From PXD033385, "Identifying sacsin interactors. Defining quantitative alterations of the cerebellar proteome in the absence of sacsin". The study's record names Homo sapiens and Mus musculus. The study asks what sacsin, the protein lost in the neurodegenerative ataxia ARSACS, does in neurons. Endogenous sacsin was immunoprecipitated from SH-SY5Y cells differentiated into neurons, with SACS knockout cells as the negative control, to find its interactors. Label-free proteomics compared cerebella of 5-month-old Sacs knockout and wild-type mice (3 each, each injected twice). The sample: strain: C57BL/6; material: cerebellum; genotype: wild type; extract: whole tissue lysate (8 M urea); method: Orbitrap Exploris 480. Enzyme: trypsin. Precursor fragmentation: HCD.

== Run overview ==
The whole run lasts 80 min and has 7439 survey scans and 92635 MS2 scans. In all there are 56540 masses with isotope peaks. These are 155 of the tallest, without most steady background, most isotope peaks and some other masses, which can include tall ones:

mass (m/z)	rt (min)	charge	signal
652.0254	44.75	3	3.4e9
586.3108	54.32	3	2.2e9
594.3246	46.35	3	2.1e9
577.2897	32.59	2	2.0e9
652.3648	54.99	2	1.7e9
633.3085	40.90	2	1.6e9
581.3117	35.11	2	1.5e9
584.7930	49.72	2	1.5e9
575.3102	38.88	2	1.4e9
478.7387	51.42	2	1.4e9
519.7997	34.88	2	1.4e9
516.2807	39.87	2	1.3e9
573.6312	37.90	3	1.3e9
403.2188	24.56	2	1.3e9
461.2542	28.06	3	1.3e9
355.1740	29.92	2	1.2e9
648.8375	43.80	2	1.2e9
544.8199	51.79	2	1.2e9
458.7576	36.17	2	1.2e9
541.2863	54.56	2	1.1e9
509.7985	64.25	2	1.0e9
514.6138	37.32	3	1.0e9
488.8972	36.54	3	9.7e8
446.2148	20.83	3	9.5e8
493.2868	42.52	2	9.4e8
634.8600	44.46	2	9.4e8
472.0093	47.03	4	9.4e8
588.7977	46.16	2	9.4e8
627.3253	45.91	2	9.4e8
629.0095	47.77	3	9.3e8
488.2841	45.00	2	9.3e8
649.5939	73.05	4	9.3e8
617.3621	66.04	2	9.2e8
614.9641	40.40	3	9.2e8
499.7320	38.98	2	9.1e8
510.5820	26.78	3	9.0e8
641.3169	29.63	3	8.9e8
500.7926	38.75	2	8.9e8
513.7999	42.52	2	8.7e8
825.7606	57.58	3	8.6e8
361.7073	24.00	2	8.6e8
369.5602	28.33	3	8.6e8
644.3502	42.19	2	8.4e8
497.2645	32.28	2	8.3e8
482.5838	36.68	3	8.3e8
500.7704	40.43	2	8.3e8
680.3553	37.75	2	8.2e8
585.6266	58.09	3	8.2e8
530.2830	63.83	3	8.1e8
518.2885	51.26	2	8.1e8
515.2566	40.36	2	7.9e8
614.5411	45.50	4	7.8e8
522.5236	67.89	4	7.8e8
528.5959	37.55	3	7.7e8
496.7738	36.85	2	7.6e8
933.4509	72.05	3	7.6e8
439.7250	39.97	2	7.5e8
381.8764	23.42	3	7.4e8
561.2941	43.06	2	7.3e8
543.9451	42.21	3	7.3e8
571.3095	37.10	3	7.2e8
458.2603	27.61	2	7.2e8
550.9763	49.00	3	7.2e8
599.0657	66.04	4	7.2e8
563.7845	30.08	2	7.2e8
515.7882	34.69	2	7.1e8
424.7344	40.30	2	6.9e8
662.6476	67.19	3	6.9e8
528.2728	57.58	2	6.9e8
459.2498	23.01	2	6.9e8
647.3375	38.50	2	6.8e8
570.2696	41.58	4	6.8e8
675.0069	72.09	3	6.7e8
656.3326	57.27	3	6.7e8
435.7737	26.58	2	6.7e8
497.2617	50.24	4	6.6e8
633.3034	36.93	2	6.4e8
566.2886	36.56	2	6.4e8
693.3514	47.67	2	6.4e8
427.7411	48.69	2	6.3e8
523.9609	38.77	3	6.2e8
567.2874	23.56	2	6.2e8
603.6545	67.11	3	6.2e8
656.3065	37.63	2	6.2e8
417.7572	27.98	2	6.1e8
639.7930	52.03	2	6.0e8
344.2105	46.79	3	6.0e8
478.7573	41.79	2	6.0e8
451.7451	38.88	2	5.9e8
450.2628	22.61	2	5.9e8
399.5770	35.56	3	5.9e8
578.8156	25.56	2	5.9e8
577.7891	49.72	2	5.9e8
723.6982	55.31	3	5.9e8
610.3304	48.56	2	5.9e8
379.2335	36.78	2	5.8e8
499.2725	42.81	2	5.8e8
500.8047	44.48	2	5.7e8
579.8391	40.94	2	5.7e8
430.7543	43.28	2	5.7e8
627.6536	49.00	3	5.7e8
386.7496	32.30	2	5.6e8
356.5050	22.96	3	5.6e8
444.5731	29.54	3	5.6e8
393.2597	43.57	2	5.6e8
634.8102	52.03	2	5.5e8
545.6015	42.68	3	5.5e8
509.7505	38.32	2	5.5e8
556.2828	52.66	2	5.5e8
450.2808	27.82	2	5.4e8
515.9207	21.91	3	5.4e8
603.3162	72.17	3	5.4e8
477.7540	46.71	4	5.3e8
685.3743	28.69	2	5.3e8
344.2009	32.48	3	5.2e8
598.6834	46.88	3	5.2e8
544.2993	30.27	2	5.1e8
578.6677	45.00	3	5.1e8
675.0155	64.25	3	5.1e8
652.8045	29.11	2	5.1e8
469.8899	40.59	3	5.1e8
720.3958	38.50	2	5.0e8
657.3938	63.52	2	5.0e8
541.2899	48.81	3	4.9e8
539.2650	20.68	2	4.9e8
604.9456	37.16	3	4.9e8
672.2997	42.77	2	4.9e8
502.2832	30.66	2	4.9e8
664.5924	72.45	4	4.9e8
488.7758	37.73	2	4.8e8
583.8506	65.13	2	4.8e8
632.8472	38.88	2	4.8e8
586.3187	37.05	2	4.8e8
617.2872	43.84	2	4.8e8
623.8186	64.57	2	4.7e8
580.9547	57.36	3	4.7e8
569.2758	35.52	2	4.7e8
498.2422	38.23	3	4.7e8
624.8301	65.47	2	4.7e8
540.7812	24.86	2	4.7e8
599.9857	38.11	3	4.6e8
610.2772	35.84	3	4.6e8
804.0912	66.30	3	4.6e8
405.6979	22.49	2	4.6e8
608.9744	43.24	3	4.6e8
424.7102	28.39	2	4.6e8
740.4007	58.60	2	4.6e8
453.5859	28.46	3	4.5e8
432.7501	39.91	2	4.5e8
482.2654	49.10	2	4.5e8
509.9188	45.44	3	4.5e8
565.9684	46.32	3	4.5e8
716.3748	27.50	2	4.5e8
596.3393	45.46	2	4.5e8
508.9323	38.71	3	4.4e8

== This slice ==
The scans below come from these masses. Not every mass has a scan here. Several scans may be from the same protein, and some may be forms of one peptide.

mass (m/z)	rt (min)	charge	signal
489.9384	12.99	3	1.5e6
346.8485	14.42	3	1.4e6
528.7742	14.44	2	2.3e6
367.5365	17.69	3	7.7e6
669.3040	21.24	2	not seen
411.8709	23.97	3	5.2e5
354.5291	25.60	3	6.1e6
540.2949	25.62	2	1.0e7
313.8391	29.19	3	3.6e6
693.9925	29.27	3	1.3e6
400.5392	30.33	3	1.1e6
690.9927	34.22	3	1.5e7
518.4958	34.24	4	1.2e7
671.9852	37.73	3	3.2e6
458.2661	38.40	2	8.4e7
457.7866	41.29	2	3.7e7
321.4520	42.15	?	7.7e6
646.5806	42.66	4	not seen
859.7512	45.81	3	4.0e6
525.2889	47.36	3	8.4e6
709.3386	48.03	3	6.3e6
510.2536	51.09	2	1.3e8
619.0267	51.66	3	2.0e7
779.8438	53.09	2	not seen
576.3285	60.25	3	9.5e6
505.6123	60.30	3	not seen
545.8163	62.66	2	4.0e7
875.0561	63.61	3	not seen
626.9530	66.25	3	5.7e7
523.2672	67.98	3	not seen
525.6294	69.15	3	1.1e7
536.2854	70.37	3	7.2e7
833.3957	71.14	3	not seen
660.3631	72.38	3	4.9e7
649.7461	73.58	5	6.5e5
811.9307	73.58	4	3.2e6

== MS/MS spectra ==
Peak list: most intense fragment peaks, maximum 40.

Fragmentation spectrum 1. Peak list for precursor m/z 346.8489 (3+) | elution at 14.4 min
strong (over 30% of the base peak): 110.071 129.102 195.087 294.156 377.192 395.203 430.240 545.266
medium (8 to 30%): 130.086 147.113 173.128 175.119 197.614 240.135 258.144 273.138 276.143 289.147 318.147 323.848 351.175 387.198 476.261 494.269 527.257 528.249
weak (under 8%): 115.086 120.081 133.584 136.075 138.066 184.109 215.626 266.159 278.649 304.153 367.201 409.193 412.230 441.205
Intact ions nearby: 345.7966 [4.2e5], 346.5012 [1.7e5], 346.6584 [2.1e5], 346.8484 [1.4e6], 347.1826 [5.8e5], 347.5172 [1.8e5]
Top candidate: HGVTVDAT(-h2o)TR, probability 45% or HGVTVDATT(-h2o)R, probability 45%
From: Ankyrin-1 (Ank1, Q02357)
Identified fragments, taking the likeliest candidate: 175.119 y1; 430.240 y4; 215.626 y4++; 545.266 y5; 273.138 y5++; 195.087 b2; 294.156 b3; 395.203 b4; 494.269 b5; 412.230 y4-H2O; 527.257 y5-H2O; 276.143 b3-H2O; 377.192 b4-H2O; 476.261 b5-H2O; 266.159 a3; 240.135 int(GVT-H2O); 258.144 int(GVT); 110.071 Imm-H

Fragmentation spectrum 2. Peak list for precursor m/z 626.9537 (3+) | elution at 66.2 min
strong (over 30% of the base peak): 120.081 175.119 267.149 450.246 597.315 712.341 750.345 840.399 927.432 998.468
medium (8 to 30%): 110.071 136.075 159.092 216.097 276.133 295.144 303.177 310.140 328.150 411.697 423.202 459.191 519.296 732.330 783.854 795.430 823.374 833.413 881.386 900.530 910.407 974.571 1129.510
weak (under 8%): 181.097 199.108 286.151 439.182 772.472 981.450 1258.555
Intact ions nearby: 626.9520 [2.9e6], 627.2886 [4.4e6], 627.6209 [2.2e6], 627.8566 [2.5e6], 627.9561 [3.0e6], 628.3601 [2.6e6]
Top candidate: FFQPTEMASQDFFQR, probability 99%
From: AP-2 complex subunit alpha-2 (Ap2a2, P17427)
Identified fragments: 175.119 y1; 303.177 y2; 450.246 y3; 597.315 y4; 712.341 y5; 840.399 y6; 927.432 y7; 998.468 y8; 1129.510 y9; 1258.555 y10; 295.144 b2; 423.202 b3; 750.345 b6; 881.386 b7; 286.151 y2-NH3; 823.374 y6-NH3; 411.697 y6-H2O++; 910.407 y7-NH3; 981.450 y8-NH3; 783.854 y13-H2O++; 732.330 b6-H2O; 267.149 a2; 181.097 int(PT-H2O); 199.108 int(PT); 216.097 int(SQ); 276.133 int(FQ); 310.140 int(PTE-H2O); 328.150 int(PTE); 459.191 int(PTEM); 120.081 Imm-F

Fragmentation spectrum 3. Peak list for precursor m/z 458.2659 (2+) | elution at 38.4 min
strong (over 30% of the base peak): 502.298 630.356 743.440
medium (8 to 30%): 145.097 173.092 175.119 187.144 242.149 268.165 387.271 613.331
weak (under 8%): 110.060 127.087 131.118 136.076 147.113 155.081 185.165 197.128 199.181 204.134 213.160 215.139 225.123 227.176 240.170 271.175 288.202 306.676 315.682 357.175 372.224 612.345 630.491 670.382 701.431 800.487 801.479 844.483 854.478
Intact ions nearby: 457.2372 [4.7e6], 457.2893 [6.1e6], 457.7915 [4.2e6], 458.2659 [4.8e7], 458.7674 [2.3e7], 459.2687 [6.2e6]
Top candidate: ATIQDVLR, probability 70% or ATLQDVIR, probability 30%
From: AP-2 complex subunit alpha-2 (Ap2a2, P17427) (or a close relative)
Identified fragments, taking the likeliest candidate: 175.119 y1; 288.202 y2; 387.271 y3; 502.298 y4; 630.356 y5; 315.682 y5++; 743.440 y6; 372.224 y6++; 844.483 y7; 173.092 b2; 271.175 y2-NH3; 612.345 y5-H2O; 613.331 y5-NH3; 306.676 y5-H2O++; 155.081 b2-H2O; 268.165 b3-H2O; 145.097 a2; 185.165 int(VL-CO); 187.144 int(TI-CO); 197.128 int(TI-H2O); 213.160 int(VL); 215.139 int(TI); 242.149 int(IQ); 357.175 int(IQD)

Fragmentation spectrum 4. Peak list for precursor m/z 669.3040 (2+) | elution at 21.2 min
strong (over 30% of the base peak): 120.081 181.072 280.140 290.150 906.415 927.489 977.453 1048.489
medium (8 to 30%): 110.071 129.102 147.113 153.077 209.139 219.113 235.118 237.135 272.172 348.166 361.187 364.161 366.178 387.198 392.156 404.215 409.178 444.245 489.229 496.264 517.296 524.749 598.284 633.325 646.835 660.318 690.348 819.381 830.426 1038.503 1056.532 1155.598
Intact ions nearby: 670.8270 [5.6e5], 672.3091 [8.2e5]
Top candidate: no reliable match

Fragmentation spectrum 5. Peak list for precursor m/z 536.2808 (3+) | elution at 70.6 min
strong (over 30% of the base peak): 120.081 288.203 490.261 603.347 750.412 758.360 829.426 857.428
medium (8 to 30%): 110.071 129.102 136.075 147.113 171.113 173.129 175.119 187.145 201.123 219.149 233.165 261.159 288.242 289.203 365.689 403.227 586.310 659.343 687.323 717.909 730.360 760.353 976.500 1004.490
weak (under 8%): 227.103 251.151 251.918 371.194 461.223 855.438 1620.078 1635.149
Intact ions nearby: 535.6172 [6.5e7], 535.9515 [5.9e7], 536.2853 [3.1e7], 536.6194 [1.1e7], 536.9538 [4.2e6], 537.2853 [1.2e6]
Top candidate: GDGMRGLAVFISDIR, probability 99%
From: AP-2 complex subunit alpha-2 (Ap2a2, P17427) (or a close relative)
Identified fragments: 175.119 y1; 288.203 y2; 403.227 y3; 490.261 y4; 603.347 y5; 750.412 y6; 687.323 b7; 758.360 b8; 857.428 b9; 1004.490 b10; 730.360 a8; 976.500 a10; 171.113 int(GL); 173.129 int(IS-CO); 201.123 int(IS); 233.165 int(FI-CO); 261.159 int(FI); 120.081 Imm-F

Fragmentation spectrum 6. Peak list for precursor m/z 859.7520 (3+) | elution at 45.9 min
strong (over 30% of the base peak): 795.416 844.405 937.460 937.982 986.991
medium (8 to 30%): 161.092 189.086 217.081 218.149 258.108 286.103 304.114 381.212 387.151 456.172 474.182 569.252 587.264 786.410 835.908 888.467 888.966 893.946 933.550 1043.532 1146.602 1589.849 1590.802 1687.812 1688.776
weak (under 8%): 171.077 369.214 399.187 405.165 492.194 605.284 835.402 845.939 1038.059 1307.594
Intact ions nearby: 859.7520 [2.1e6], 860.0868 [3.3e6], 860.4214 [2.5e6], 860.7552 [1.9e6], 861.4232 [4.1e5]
Top candidate: TSSESIVSVPASSTSGS(ph)PSRVIYAK, probability 55% or TSSESIVSVPASSTS(ph)GSPSRVIYAK, probability 10% or TSSESIVSVPASS(ph)TSGSPSRVIYAK, probability 10% or TSSESIVSVPAS(ph)STSGSPSRVIYAK, probability 5%
From: Actin-binding LIM protein 2 (Ablim2, Q8BL65)
Identified fragments, taking the likeliest candidate: 218.149 y2; 381.212 y3; 933.550 y8; 1687.812 y16; 844.405 y16++; 893.946 y17++; 937.460 y18++; 986.991 y19++; 1043.532 y20++; 189.086 b2; 405.165 b4; 492.194 b5; 605.284 b6; 1589.849 y16-H3PO4; 795.416 y16-H3PO4++; 835.402 y16-H2O++; 835.908 y16-NH3++; 888.467 y18-H3PO4++; 1038.059 y21-H3PO4++; 171.077 b2-H2O; 258.108 b3-H2O; 387.151 b4-H2O; 474.182 b5-H2O; 587.264 b6-H2O; 161.092 a2; 217.081 int(SE); 286.103 int(SSE-H2O); 304.114 int(SSE); 888.966 y18-H3PO4++ M+1

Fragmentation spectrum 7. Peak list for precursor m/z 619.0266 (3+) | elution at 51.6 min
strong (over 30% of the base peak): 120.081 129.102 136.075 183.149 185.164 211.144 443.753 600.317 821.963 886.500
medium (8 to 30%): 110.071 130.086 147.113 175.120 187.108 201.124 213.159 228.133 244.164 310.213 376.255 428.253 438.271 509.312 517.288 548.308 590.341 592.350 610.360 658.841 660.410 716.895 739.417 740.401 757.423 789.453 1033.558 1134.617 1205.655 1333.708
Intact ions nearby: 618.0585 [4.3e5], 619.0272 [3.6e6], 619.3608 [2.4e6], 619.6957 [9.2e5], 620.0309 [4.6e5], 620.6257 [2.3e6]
Top candidate: LVPLVQATFPENAVTKK, probability 99%
From: Ankyrin-1 (Ank1, Q02357)
Identified fragments: 147.113 y1; 376.255 y3; 660.410 y6; 789.453 y7; 886.500 y8; 443.753 y8++; 1033.558 y9; 517.288 y9++; 1134.617 y10; 1205.655 y11; 1333.708 y12; 716.895 y13++; 821.963 y15++; 548.308 y15+++; 213.159 b2; 310.213 b3; 129.102 y1-H2O; 130.086 y1-NH3; 658.841 y12-NH3++; 185.164 a2; 183.149 int(PL-CO); 201.124 int(VT); 211.144 int(PL); 228.133 int(VQ); 438.271 int(PLVQ); 509.312 int(PLVQA); 610.360 int(PLVQAT); 120.081 Imm-F

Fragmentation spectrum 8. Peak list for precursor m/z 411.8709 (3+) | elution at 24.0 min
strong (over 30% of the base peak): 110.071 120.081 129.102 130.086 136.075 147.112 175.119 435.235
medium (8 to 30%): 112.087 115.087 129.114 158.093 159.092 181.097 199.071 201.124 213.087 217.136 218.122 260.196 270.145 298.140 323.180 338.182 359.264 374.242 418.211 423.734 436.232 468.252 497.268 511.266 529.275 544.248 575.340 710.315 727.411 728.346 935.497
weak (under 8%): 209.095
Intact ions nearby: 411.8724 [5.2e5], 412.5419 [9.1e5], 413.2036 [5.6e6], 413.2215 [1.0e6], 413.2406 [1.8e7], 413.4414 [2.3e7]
Top candidate: (pyro)-EEFRPSAPYR, probability 70%
From: 4-aminobutyrate aminotransferase, mitochondrial (Abat, P61922), if the peptide is right
Identified fragments: 175.119 y1; 338.182 y2; 435.235 y3; 218.122 y3++; 423.734 y7++; 497.268 y8++; 544.248 b4; 158.093 y1-NH3; 418.211 y3-NH3; 213.087 a2; 112.087 Imm-R-NH3; 120.081 Imm-F; 129.114 Imm-R; 136.075 Imm-Y

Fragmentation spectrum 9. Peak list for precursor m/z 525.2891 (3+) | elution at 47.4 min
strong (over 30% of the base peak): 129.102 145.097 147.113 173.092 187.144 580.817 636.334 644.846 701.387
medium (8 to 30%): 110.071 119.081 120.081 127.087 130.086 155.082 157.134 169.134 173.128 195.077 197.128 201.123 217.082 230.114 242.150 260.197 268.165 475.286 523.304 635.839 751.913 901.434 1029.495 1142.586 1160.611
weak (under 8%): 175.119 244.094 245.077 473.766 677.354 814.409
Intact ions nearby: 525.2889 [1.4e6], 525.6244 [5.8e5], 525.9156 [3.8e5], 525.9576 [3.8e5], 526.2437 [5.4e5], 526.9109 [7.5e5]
Top candidate: ATIQDVLRSDSQLK, probability 99%
From: AP-2 complex subunit alpha-2 (Ap2a2, P17427)
Identified fragments: 147.113 y1; 260.197 y2; 475.286 y4; 473.766 y8++; 523.304 y9++; 580.817 y10++; 644.846 y11++; 701.387 y12++; 751.913 y13++; 173.092 b2; 129.102 y1-H2O; 130.086 y1-NH3; 635.839 y11-H2O++; 636.334 y11-NH3++; 155.082 b2-H2O; 268.165 b3-H2O; 145.097 a2; 242.150 int(IQ); 244.094 int(QD)

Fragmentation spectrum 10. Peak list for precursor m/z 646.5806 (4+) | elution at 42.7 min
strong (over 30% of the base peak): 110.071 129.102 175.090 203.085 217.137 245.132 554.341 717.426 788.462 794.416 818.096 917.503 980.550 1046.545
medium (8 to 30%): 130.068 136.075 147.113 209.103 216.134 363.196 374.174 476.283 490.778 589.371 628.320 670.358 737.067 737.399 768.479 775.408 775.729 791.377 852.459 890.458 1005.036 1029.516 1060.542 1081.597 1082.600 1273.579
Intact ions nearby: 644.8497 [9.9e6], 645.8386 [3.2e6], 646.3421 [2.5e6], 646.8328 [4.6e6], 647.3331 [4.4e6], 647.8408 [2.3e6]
Top candidate: MAGDSLYSRFPYSKPDTLPGPRK, probability 90%
From: Actin-binding LIM protein 2 (Ablim2, Q8BL65)
Identified fragments: 147.113 y1; 554.341 y5; 768.479 y7; 980.550 y9; 490.778 y9++; 1005.036 y17++; 670.358 y17+++; 737.067 y19+++; 775.408 y20+++; 794.416 y21+++; 818.096 y22+++; 203.085 b2; 129.102 y1-H2O; 175.090 a2; 136.075 Imm-Y; 737.399 y19+++ M+1

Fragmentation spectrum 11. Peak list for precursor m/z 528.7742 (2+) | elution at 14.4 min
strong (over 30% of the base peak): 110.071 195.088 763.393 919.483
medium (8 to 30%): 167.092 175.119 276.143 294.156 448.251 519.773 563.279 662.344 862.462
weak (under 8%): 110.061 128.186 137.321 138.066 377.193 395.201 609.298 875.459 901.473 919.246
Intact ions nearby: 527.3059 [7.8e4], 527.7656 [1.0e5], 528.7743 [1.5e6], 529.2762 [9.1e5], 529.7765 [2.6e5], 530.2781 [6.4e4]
Top candidate: HGVTVDATTR, probability 99%
From: Ankyrin-1 (Ank1, Q02357)
Identified fragments: 175.119 y1; 448.251 y4; 563.279 y5; 662.344 y6; 763.393 y7; 862.462 y8; 919.483 y9; 195.088 b2; 294.156 b3; 395.201 b4; 609.298 b6; 901.473 y9-H2O; 276.143 b3-H2O; 377.193 b4-H2O; 167.092 a2; 519.773 precursor-H2O++; 110.071 Imm-H

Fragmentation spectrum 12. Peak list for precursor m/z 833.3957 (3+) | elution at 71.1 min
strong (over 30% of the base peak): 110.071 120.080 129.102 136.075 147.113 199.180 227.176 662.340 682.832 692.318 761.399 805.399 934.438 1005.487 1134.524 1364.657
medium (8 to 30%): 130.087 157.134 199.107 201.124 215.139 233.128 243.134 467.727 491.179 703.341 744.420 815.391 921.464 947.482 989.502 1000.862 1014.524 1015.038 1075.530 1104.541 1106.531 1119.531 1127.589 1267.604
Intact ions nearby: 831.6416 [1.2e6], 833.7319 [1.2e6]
Top candidate: RDFMAALEAEPYDDIVGETVEK, probability 99%
From: Microtubule-associated protein 4 (Map4, P27546)
Identified fragments: 147.113 y1; 662.340 y6; 761.399 y7; 989.502 y9; 1104.541 y10; 1267.604 y11; 1364.657 y12; 682.832 y12++; 692.318 b6; 805.399 b7; 934.438 b8; 467.727 b8++; 1005.487 b9; 1134.524 b10; 129.102 y1-H2O; 130.087 y1-NH3; 1106.531 a10; 201.124 int(TV); 215.139 int(LE-CO); 243.134 int(LE); 491.179 int(PYDD); 120.080 Imm-F; 136.075 Imm-Y

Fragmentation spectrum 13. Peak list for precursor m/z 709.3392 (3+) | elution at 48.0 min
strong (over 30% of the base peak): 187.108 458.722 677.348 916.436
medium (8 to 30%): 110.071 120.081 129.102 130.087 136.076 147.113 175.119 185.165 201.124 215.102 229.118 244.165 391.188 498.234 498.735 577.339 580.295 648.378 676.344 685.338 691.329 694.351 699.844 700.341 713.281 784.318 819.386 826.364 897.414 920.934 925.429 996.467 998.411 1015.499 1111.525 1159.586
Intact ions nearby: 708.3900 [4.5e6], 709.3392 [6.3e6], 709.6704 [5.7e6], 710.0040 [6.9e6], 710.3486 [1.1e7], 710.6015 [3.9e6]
Top candidate: DVAPPMEEEIVPGNDTTSPK, probability 90%
From: Microtubule-associated protein 4 (Map4, P27546)
Identified fragments: 147.113 y1; 244.165 y2; 819.386 y8; 916.436 y9; 458.722 y9++; 1015.499 y10; 920.934 y17++; 215.102 b2; 998.411 b9; 129.102 y1-H2O; 130.087 y1-NH3; 187.108 a2; 713.281 int(PPMEEE)

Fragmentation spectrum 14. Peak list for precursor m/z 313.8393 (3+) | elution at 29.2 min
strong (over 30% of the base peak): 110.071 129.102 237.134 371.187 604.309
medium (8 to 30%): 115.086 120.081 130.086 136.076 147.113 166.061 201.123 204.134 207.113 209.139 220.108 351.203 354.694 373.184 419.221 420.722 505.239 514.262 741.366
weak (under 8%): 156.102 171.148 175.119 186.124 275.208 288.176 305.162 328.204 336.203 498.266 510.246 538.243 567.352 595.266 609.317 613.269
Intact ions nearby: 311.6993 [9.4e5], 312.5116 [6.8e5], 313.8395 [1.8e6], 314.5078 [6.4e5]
Top candidate: VVHVN(-nh3)GFGK, probability 70%
From: Dihydrolipoyl dehydrogenase, mitochondrial (Dld, O08749), if the peptide is right
Identified fragments: 147.113 y1; 204.134 y2; 351.203 y3; 505.239 y5; 604.309 y6; 741.366 y7; 371.187 y7++; 420.722 y8++; 336.203 b3; 129.102 y1-H2O; 130.086 y1-NH3; 186.124 y2-H2O; 171.148 a2; 209.139 int(VH-CO); 237.134 int(VH); 110.071 Imm-H; 120.081 Imm-F

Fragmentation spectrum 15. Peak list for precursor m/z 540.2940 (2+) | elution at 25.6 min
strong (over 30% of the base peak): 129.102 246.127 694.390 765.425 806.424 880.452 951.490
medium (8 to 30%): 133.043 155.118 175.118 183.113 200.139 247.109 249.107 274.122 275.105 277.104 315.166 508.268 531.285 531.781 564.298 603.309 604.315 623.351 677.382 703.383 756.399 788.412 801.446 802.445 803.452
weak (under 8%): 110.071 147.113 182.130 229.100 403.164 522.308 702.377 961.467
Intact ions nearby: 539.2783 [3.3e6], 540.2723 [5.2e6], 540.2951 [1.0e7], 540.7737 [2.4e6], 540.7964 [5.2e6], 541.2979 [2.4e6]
Top candidate: KADAATSFLR, probability 99%
From: Ankyrin-1 (Ank1, Q02357)
Identified fragments: 175.118 y1; 522.308 y4; 623.351 y5; 694.390 y6; 765.425 y7; 880.452 y8; 951.490 y9; 200.139 b2; 315.166 b3; 182.130 b2-H2O; 183.113 b2-NH3; 531.781 precursor-NH3++
Apparently also in the isolation window: C(cam)IELSSGSVK, 2+, precursor 540.27. Ions: 147.113 y1; 274.122 b2; 403.164 b3; 564.298 y6; 677.382 y7; 806.424 y8

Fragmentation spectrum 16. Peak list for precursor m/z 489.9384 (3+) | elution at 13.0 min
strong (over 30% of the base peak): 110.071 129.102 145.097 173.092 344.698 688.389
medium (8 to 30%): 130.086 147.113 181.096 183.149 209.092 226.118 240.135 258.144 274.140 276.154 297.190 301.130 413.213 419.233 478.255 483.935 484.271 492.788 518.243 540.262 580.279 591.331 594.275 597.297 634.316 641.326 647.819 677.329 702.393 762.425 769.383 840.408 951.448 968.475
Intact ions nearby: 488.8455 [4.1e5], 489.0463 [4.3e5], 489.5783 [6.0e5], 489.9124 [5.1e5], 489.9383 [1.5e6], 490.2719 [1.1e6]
Top candidate: EPEKPAKPLTTEK, probability 99%
From: Stromal membrane-associated protein 1 (Smap1, Q91VZ6)
Identified fragments: 147.113 y1; 276.154 y2; 478.255 y4; 591.331 y5; 688.389 y6; 344.698 y6++; 492.788 y9++; 129.102 y1-H2O; 130.086 y1-NH3; 258.144 y2-H2O; 209.092 b2-H2O; 634.316 b6-H2O; 762.425 b7-H2O; 483.935 precursor-H2O+++; 484.271 precursor-NH3+++; 297.190 int(KPA)

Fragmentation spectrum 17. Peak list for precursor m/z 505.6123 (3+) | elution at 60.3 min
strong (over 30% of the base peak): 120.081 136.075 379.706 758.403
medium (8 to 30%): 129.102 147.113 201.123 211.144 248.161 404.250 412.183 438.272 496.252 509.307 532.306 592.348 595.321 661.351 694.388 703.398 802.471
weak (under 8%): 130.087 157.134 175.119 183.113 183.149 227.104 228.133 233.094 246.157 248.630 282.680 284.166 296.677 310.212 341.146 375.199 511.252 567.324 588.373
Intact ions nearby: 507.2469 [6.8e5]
Top candidate: PLVQATFPENAVTK, probability 99%
From: Ankyrin-1 (Ank1, Q02357)
Identified fragments: 147.113 y1; 248.161 y2; 532.306 y5; 661.351 y6; 758.403 y7; 379.706 y7++; 211.144 b2; 310.212 b3; 438.272 b4; 509.307 b5; 129.102 y1-H2O; 130.087 y1-NH3; 201.123 y4-NH3++; 592.348 b6-H2O; 183.149 a2; 227.104 int(PE); 228.133 int(VQ); 341.146 int(PEN); 412.183 int(PENA); 511.252 int(PENAV); 120.081 Imm-F

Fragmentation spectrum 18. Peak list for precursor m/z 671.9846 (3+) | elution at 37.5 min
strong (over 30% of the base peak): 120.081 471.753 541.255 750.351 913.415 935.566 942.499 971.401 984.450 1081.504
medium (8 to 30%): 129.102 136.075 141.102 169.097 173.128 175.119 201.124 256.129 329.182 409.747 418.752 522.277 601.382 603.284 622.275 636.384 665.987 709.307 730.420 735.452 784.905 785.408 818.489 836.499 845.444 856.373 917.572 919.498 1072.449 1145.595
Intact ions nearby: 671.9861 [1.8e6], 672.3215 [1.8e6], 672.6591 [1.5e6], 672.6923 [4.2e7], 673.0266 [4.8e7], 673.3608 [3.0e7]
Top candidate: GRGTFCSFDTPDEAIRNK, probability 90%
From: 4-aminobutyrate aminotransferase, mitochondrial (Abat, P61922)
Identified fragments: 601.382 y5; 730.420 y6; 845.444 y7; 942.499 y8; 471.753 y8++; 522.277 y9++; 622.275 b6; 709.307 b7; 856.373 b8; 971.401 b9; 1072.449 b10; 129.102 y1-H2O; 665.987 precursor-H2O+++; 120.081 Imm-F

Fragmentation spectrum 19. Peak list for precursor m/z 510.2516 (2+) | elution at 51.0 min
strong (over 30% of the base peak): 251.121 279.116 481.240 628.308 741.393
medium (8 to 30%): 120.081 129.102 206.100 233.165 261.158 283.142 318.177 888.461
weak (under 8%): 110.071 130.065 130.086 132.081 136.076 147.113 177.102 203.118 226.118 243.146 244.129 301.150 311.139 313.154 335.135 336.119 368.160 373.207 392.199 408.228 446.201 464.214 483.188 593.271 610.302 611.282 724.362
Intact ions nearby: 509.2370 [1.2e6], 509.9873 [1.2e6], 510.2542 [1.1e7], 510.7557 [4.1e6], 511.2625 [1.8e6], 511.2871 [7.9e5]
Top candidate: MFIFYGNK, probability 99%
From: AP-2 complex subunit alpha-2 (Ap2a2, P17427)
Identified fragments: 147.113 y1; 261.158 y2; 318.177 y3; 481.240 y4; 628.308 y5; 741.393 y6; 888.461 y7; 279.116 b2; 392.199 b3; 129.102 y1-H2O; 130.086 y1-NH3; 243.146 y2-H2O; 244.129 y2-NH3; 301.150 y3-NH3; 464.214 y4-NH3; 611.282 y5-NH3; 724.362 y6-NH3; 251.121 a2; 283.142 int(FY-CO); 311.139 int(FY); 335.135 int(YGN); 368.160 int(FYG); 408.228 int(FIF); 120.081 Imm-F; 136.076 Imm-Y

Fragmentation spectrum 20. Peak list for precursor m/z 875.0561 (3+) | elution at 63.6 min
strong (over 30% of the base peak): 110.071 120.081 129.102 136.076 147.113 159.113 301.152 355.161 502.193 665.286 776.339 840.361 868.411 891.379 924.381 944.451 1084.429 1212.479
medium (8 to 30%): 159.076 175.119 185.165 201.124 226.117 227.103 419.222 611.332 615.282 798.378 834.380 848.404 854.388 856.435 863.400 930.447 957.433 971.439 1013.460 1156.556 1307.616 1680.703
Top candidate: SVNLDQWTPEQIQC(cam)MQDMGNTK, probability 90%
From: Stromal membrane-associated protein 1 (Smap1, Q91VZ6)
Identified fragments: 147.113 y1; 419.222 y4; 665.286 y6; 924.381 y8; 1084.429 y9; 1212.479 y10; 840.361 y14++; 301.152 b3; 944.451 b8; 129.102 y1-H2O; 776.339 y7-NH3; 159.113 a2; 355.161 int(PEQ)

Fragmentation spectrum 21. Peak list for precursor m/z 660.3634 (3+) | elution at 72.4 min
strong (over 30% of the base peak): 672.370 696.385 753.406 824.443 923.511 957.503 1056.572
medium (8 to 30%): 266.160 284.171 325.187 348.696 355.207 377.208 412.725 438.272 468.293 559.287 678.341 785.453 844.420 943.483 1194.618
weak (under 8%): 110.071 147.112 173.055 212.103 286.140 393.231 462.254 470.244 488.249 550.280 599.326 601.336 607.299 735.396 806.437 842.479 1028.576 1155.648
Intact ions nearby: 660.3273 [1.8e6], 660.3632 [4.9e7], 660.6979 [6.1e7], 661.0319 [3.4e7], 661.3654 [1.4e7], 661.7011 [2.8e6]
Top candidate: IPNIYAIGDVVAGPMLAHK, probability 90% or PINIYAIGDVVAGPMLAHK, probability 5%
From: Dihydrolipoyl dehydrogenase, mitochondrial (Dld, O08749)
Identified fragments, taking the likeliest candidate: 147.112 y1; 284.171 y2; 355.207 y3; 468.293 y4; 599.326 y5; 696.385 y6; 348.696 y6++; 753.406 y7; 377.208 y7++; 824.443 y8; 412.725 y8++; 923.511 y9; 1194.618 y12; 325.187 b3; 438.272 b4; 601.336 b5; 672.370 b6; 785.453 b7; 842.479 b8; 957.503 b9; 1056.572 b10; 1155.648 b11; 266.160 y2-H2O; 1028.576 a10; 173.055 int(GD); 212.103 int(PN); 286.140 int(IGD); 488.249 int(PNIY); 550.280 int(PMLAH); 559.287 int(PNIYA); 110.071 Imm-H

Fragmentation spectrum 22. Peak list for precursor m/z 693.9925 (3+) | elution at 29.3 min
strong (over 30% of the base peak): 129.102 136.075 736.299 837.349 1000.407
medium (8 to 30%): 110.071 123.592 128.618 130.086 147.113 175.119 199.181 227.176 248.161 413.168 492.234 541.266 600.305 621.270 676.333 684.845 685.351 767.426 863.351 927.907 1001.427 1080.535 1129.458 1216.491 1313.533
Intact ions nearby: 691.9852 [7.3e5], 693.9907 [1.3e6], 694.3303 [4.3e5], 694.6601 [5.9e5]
Top candidate: LLKPGEEPSEYTDEEDTK, probability 99%
From: Membrane-associated progesterone receptor component 2 (Pgrmc2, Q80UU9)
Identified fragments: 147.113 y1; 248.161 y2; 492.234 y4; 621.270 y5; 736.299 y6; 837.349 y7; 1000.407 y8; 1129.458 y9; 1216.491 y10; 1313.533 y11; 863.351 y15++; 227.176 b2; 767.426 b7; 129.102 y1-H2O; 130.086 y1-NH3; 199.181 a2; 413.168 int(PGEE); 136.075 Imm-Y

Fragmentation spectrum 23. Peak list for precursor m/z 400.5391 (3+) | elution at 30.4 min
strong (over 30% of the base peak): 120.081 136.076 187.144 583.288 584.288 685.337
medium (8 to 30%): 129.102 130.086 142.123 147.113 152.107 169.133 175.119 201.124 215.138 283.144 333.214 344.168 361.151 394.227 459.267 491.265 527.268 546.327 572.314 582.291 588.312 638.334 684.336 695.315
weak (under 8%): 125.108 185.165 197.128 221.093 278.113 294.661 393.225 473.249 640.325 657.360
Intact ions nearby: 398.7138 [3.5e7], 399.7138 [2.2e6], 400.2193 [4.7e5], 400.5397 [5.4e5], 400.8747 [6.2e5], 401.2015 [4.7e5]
Top candidate: YGGTFQNVSVK, probability 99%
From: AP-2 complex subunit alpha-2 (Ap2a2, P17427)
Identified fragments: 147.113 y1; 333.214 y3; 546.327 y5; 221.093 b2; 278.113 b3; 129.102 y1-H2O; 130.086 y1-NH3; 657.360 y6-NH3; 361.151 b4-H2O; 120.081 Imm-F; 136.076 Imm-Y

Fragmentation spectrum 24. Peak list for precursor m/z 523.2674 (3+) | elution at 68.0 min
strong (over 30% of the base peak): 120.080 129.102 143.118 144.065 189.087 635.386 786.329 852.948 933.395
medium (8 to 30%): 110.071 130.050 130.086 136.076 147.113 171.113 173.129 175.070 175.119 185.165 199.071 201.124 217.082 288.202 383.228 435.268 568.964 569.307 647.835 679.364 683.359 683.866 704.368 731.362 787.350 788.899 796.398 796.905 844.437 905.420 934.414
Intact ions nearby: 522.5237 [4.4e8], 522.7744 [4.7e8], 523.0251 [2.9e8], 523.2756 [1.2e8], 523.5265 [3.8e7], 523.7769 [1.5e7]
Top candidate: DSSREPGGFLSFLR, probability 85%
From: Ankyrin-1 (Ank1, Q02357)
Identified fragments: 175.119 y1; 288.202 y2; 435.268 y3; 635.386 y5; 683.359 y12++; 786.329 b8; 933.395 b9; 175.070 a2; 120.080 Imm-F; 683.866 y12++ M+1

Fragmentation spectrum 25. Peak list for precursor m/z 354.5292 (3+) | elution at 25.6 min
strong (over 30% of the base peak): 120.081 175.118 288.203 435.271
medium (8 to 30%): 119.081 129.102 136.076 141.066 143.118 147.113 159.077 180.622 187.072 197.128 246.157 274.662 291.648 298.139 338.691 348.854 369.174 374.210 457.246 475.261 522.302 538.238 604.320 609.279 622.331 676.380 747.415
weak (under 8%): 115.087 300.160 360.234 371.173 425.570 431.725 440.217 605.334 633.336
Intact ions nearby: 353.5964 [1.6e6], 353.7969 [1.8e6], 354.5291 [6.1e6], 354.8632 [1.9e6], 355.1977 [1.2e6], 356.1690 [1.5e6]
Relative to scan 15, this peptide measures about 18.01 Da lighter. Shared peaks include that scan's y1 and y4. Shifted by that mass: scan 15's y5 to 605.334, y6 to 676.380, y7 to 747.415.
Top candidate: KADAAT(-h2o)SFLR, probability 85%
From: Ankyrin-1 (Ank1, Q02357)
Identified fragments: 175.118 y1; 288.203 y2; 435.271 y3; 522.302 y4; 605.334 y5; 676.380 y6; 338.691 y6++; 747.415 y7; 374.210 y7++; 431.725 y8++; 457.246 b5; 298.139 b3-NH3; 369.174 b4-NH3; 440.217 b5-NH3; 348.854 precursor-NH3+++; 159.077 int(AD-CO); 187.072 int(AD); 120.081 Imm-F

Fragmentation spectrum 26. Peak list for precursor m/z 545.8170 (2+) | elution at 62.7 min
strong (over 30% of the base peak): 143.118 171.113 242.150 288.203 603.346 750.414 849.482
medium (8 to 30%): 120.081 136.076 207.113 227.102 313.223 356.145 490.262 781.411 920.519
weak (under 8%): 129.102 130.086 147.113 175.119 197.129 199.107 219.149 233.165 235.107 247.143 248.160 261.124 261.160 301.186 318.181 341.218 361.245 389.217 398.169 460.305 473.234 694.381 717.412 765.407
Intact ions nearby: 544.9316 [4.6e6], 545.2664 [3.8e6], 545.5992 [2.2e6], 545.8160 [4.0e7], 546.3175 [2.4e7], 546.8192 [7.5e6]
Compared with scan 5, the neutral mass is about 516.20 Da lighter. Recurring here: that scan's y1, y2, y4, y5 and y6. Moved by the same mass: that scan's b9 to 341.218 (b4 here).
Top candidate: GLAVFISDIR, probability 99%
From: AP-2 complex subunit alpha-2 (Ap2a2, P17427) (or a close relative)
Identified fragments: 175.119 y1; 288.203 y2; 490.262 y4; 603.346 y5; 750.414 y6; 849.482 y7; 920.519 y8; 171.113 b2; 242.150 b3; 341.218 b4; 473.234 y4-NH3; 143.118 a2; 313.223 a4; 219.149 int(VF-CO); 233.165 int(FI-CO); 247.143 int(VF); 261.160 int(FI); 318.181 int(AVF); 120.081 Imm-F
Apparently also in the isolation window: SFYPEEVSSM(ox)VLTK, 3+, precursor 544.93. Ions: 147.113 y1; 235.107 b2; 248.160 y2; 361.245 y3; 398.169 b3; 694.381 y6; 781.411 y7

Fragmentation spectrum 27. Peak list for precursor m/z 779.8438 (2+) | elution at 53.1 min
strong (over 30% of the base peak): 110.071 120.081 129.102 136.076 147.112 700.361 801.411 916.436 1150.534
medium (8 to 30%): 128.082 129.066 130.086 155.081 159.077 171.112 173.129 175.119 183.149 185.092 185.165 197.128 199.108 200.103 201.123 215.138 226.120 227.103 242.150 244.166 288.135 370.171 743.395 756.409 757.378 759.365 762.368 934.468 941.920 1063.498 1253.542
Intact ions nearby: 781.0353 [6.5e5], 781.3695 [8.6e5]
Top candidate: TFC(cam)SFDTPDEAIR, probability 99%
From: 4-aminobutyrate aminotransferase, mitochondrial (Abat, P61922)
Identified fragments: 175.119 y1; 700.361 y6; 801.411 y7; 916.436 y8; 1063.498 y9; 1150.534 y10; 120.081 Imm-F

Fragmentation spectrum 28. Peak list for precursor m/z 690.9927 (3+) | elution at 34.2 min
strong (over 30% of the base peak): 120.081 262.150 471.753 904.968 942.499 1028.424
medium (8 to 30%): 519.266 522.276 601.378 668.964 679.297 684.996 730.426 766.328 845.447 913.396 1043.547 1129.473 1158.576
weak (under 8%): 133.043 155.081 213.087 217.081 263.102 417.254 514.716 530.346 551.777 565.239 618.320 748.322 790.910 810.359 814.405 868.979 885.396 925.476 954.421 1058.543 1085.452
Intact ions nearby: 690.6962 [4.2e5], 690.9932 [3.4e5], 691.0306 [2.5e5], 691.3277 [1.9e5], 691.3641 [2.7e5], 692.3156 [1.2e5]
Relative to scan 18, this peptide measures about 57.02 Da heavier. The peaks in common include that scan's y5, y6, y7, y8, y8++ and y9++. Moved by the same mass: that scan's b6 to 679.297, b7 to 766.328, b8 to 913.396, b9 to 1028.424, b10 to 1129.473.
Top candidate: GRGTFC(cam)SFDTPDEAIRNK, probability 99%
From: 4-aminobutyrate aminotransferase, mitochondrial (Abat, P61922)
Identified fragments: 417.254 y3; 530.346 y4; 601.378 y5; 730.426 y6; 845.447 y7; 942.499 y8; 471.753 y8++; 1043.547 y9; 522.276 y9++; 1158.576 y10; 519.266 b5; 679.297 b6; 766.328 b7; 913.396 b8; 1028.424 b9; 514.716 b9++; 1129.473 b10; 565.239 b10++; 925.476 y8-NH3; 748.322 b7-H2O; 954.421 b17-NH3++; 684.996 precursor-H2O+++; 213.087 int(PD); 217.081 int(DT); 263.102 int(FD); 120.081 Imm-F; 133.043 Imm-C(cam)

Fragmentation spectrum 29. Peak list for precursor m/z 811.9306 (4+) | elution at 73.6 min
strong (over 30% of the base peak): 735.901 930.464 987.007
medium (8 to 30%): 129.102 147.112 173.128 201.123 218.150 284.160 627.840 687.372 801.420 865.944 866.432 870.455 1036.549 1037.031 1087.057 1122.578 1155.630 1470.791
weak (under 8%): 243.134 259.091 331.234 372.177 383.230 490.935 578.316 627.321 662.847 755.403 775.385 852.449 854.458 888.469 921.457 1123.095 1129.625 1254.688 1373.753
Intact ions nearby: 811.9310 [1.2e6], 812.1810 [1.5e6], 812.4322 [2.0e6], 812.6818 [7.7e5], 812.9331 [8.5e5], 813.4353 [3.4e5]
Top candidate: LSTVASTDILATVLEEMPPFPERESSILAK, probability 99%
From: AP-2 complex subunit alpha-2 (Ap2a2, P17427)
Identified fragments: 147.112 y1; 218.150 y2; 331.234 y3; 1129.625 y10; 1373.753 y12; 687.372 y12++; 1470.791 y13; 735.901 y13++; 490.935 y13+++; 801.420 y14++; 865.944 y15++; 930.464 y16++; 987.007 y17++; 1036.549 y18++; 1087.057 y19++; 1122.578 y20++; 201.123 b2; 775.385 b8; 888.469 b9; 129.102 y1-H2O; 921.457 y16-H2O++; 284.160 b3-H2O; 383.230 b4-H2O; 870.455 b9-H2O; 1155.630 b12-H2O; 1254.688 b13-H2O; 173.128 a2; 243.134 int(LE); 259.091 int(EE); 372.177 int(LEE); 627.321 int(PFPER)

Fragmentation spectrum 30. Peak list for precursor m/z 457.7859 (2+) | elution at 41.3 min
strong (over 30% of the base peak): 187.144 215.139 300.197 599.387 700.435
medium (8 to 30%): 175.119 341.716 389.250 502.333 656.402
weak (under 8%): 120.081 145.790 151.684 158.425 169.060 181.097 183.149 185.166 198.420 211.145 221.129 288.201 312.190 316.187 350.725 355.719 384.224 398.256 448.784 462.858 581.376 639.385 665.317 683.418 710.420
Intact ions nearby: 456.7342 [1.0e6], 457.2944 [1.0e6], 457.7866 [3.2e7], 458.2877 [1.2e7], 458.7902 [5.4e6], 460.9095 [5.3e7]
Top candidate: TLTPLTLR, probability 99%
From: Ankyrin-1 (Ank1, Q02357)
Identified fragments: 175.119 y1; 288.201 y2; 389.250 y3; 502.333 y4; 599.387 y5; 300.197 y5++; 700.435 y6; 350.725 y6++; 215.139 b2; 316.187 b3; 581.376 y5-H2O; 341.716 y6-H2O++; 398.256 y7-H2O++; 187.144 a2; 448.784 precursor-H2O++; 183.149 int(PL-CO); 211.145 int(PL); 312.190 int(LTP)

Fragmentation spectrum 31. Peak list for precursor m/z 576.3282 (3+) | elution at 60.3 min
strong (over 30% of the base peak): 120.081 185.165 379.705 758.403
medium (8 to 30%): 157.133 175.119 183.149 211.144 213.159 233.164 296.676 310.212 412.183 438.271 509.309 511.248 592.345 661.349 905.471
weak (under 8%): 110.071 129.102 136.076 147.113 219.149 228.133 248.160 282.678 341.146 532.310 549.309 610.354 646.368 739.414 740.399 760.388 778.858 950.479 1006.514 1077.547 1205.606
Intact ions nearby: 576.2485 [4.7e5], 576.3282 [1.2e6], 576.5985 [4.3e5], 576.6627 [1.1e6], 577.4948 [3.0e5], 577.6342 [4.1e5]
Relative to scan 7, the neutral mass is about 128.10 Da lighter. Recurring here: scan 7's b2, b3 and y1. Shifted by that mass, divided by the ion's charge: that scan's y3 to 248.160 (y2 here), y6 to 532.310 (y5 here), y7 to 661.349 (y6 here), y8 to 758.403 (y7 here), y8++ to 379.705 (y7++ here).
Top candidate: LVPLVQATFPENAVTK, probability 99%
From: Ankyrin-1 (Ank1, Q02357)
Identified fragments: 147.113 y1; 248.160 y2; 532.310 y5; 661.349 y6; 758.403 y7; 379.705 y7++; 905.471 y8; 1006.514 y9; 1077.547 y10; 1205.606 y11; 213.159 b2; 310.212 b3; 129.102 y1-H2O; 740.399 y7-H2O; 185.165 a2; 183.149 int(PL-CO); 211.144 int(PL); 228.133 int(VQ); 341.146 int(PEN); 412.183 int(PENA); 438.271 int(PLVQ); 509.309 int(PLVQA); 511.248 int(PENAV); 610.354 int(PLVQAT); 120.081 Imm-F

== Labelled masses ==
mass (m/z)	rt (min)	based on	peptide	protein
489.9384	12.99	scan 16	EPEKPAKPLTTEK	Smap1
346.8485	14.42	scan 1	HGVTVDAT(-h2o)TR (site uncertain)	Ank1
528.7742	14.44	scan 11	HGVTVDATTR	Ank1
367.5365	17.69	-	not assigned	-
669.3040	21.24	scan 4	not assigned	-
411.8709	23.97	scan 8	(pyro)-EEFRPSAPYR (uncertain)	Abat, if the peptide is right
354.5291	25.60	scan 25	KADAAT(-h2o)SFLR	Ank1
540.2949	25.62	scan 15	KADAATSFLR	Ank1
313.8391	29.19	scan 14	VVHVN(-nh3)GFGK (uncertain)	Dld, if the peptide is right
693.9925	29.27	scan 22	LLKPGEEPSEYTDEEDTK	Pgrmc2
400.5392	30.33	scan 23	YGGTFQNVSVK	Ap2a2
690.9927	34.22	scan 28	GRGTFC(cam)SFDTPDEAIRNK	Abat
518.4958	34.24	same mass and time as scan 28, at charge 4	GRGTFC(cam)SFDTPDEAIRNK	Abat
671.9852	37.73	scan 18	GRGTFCSFDTPDEAIRNK	Abat
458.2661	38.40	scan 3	ATIQDVLR (I or L uncertain)	Ap2a2 (or a close relative)
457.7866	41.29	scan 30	TLTPLTLR	Ank1
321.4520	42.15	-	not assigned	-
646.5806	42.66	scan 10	MAGDSLYSRFPYSKPDTLPGPRK	Ablim2
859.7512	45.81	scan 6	TSSESIVSVPASSTSGS(ph)PSRVIYAK (site uncertain)	Ablim2
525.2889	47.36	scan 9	ATIQDVLRSDSQLK	Ap2a2
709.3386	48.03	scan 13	DVAPPMEEEIVPGNDTTSPK	Map4
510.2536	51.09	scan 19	MFIFYGNK	Ap2a2
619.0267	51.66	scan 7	LVPLVQATFPENAVTKK	Ank1
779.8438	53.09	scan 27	TFC(cam)SFDTPDEAIR	Abat
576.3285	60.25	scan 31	LVPLVQATFPENAVTK	Ank1
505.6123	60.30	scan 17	PLVQATFPENAVTK	Ank1
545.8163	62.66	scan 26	GLAVFISDIR	Ap2a2 (or a close relative)
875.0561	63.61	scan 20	SVNLDQWTPEQIQC(cam)MQDMGNTK	Smap1
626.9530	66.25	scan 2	FFQPTEMASQDFFQR	Ap2a2
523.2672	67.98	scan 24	DSSREPGGFLSFLR	Ank1
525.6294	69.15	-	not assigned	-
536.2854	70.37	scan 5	GDGMRGLAVFISDIR	Ap2a2 (or a close relative)
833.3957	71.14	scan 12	RDFMAALEAEPYDDIVGETVEK	Map4
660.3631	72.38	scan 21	IPNIYAIGDVVAGPMLAHK	Dld
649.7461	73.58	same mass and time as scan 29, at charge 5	LSTVASTDILATVLEEMPPFPERESSILAK	Ap2a2
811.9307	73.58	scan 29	LSTVASTDILATVLEEMPPFPERESSILAK	Ap2a2

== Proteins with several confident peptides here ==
- Scans 1, 7, 11, 15, 17, 24, 25, 30 and 31: 7 peptides of Ankyrin-1 (Ank1, Q02357). These scans cover residues 5-14, 686-695, 1083-1099, 1327-1340 and 1374-1381 of its 1862 residues.
- Scans 2, 3, 5, 9, 19, 23, 26 and 29: 8 peptides of AP-2 complex subunit alpha-2 (Ap2a2, P17427). These scans cover residues 7-21, 556-569, 585-614, 737-744, 807-817 and 825-839 of its 938 residues. 3 of the peptides could also come from a close relative.
- Scans 6 and 10: 2 peptides of Actin-binding LIM protein 2 (Ablim2, Q8BL65). These scans cover residues 278-302 and 499-521 of its 612 residues.
- Scans 12 and 13: 2 peptides of Microtubule-associated protein 4 (Map4, P27546). These scans cover residues 23-44 and 328-347 of its 1125 residues.
- Scans 16 and 20: 2 peptides of Stromal membrane-associated protein 1 (Smap1, Q91VZ6). These scans cover residues 72-93 and 153-165 of its 440 residues.
- Scans 18, 27 and 28: 2 peptides of 4-aminobutyrate aminotransferase, mitochondrial (Abat, P61922). These scans cover residues 435-452 of its 500 residues. Scan 8 may belong here too.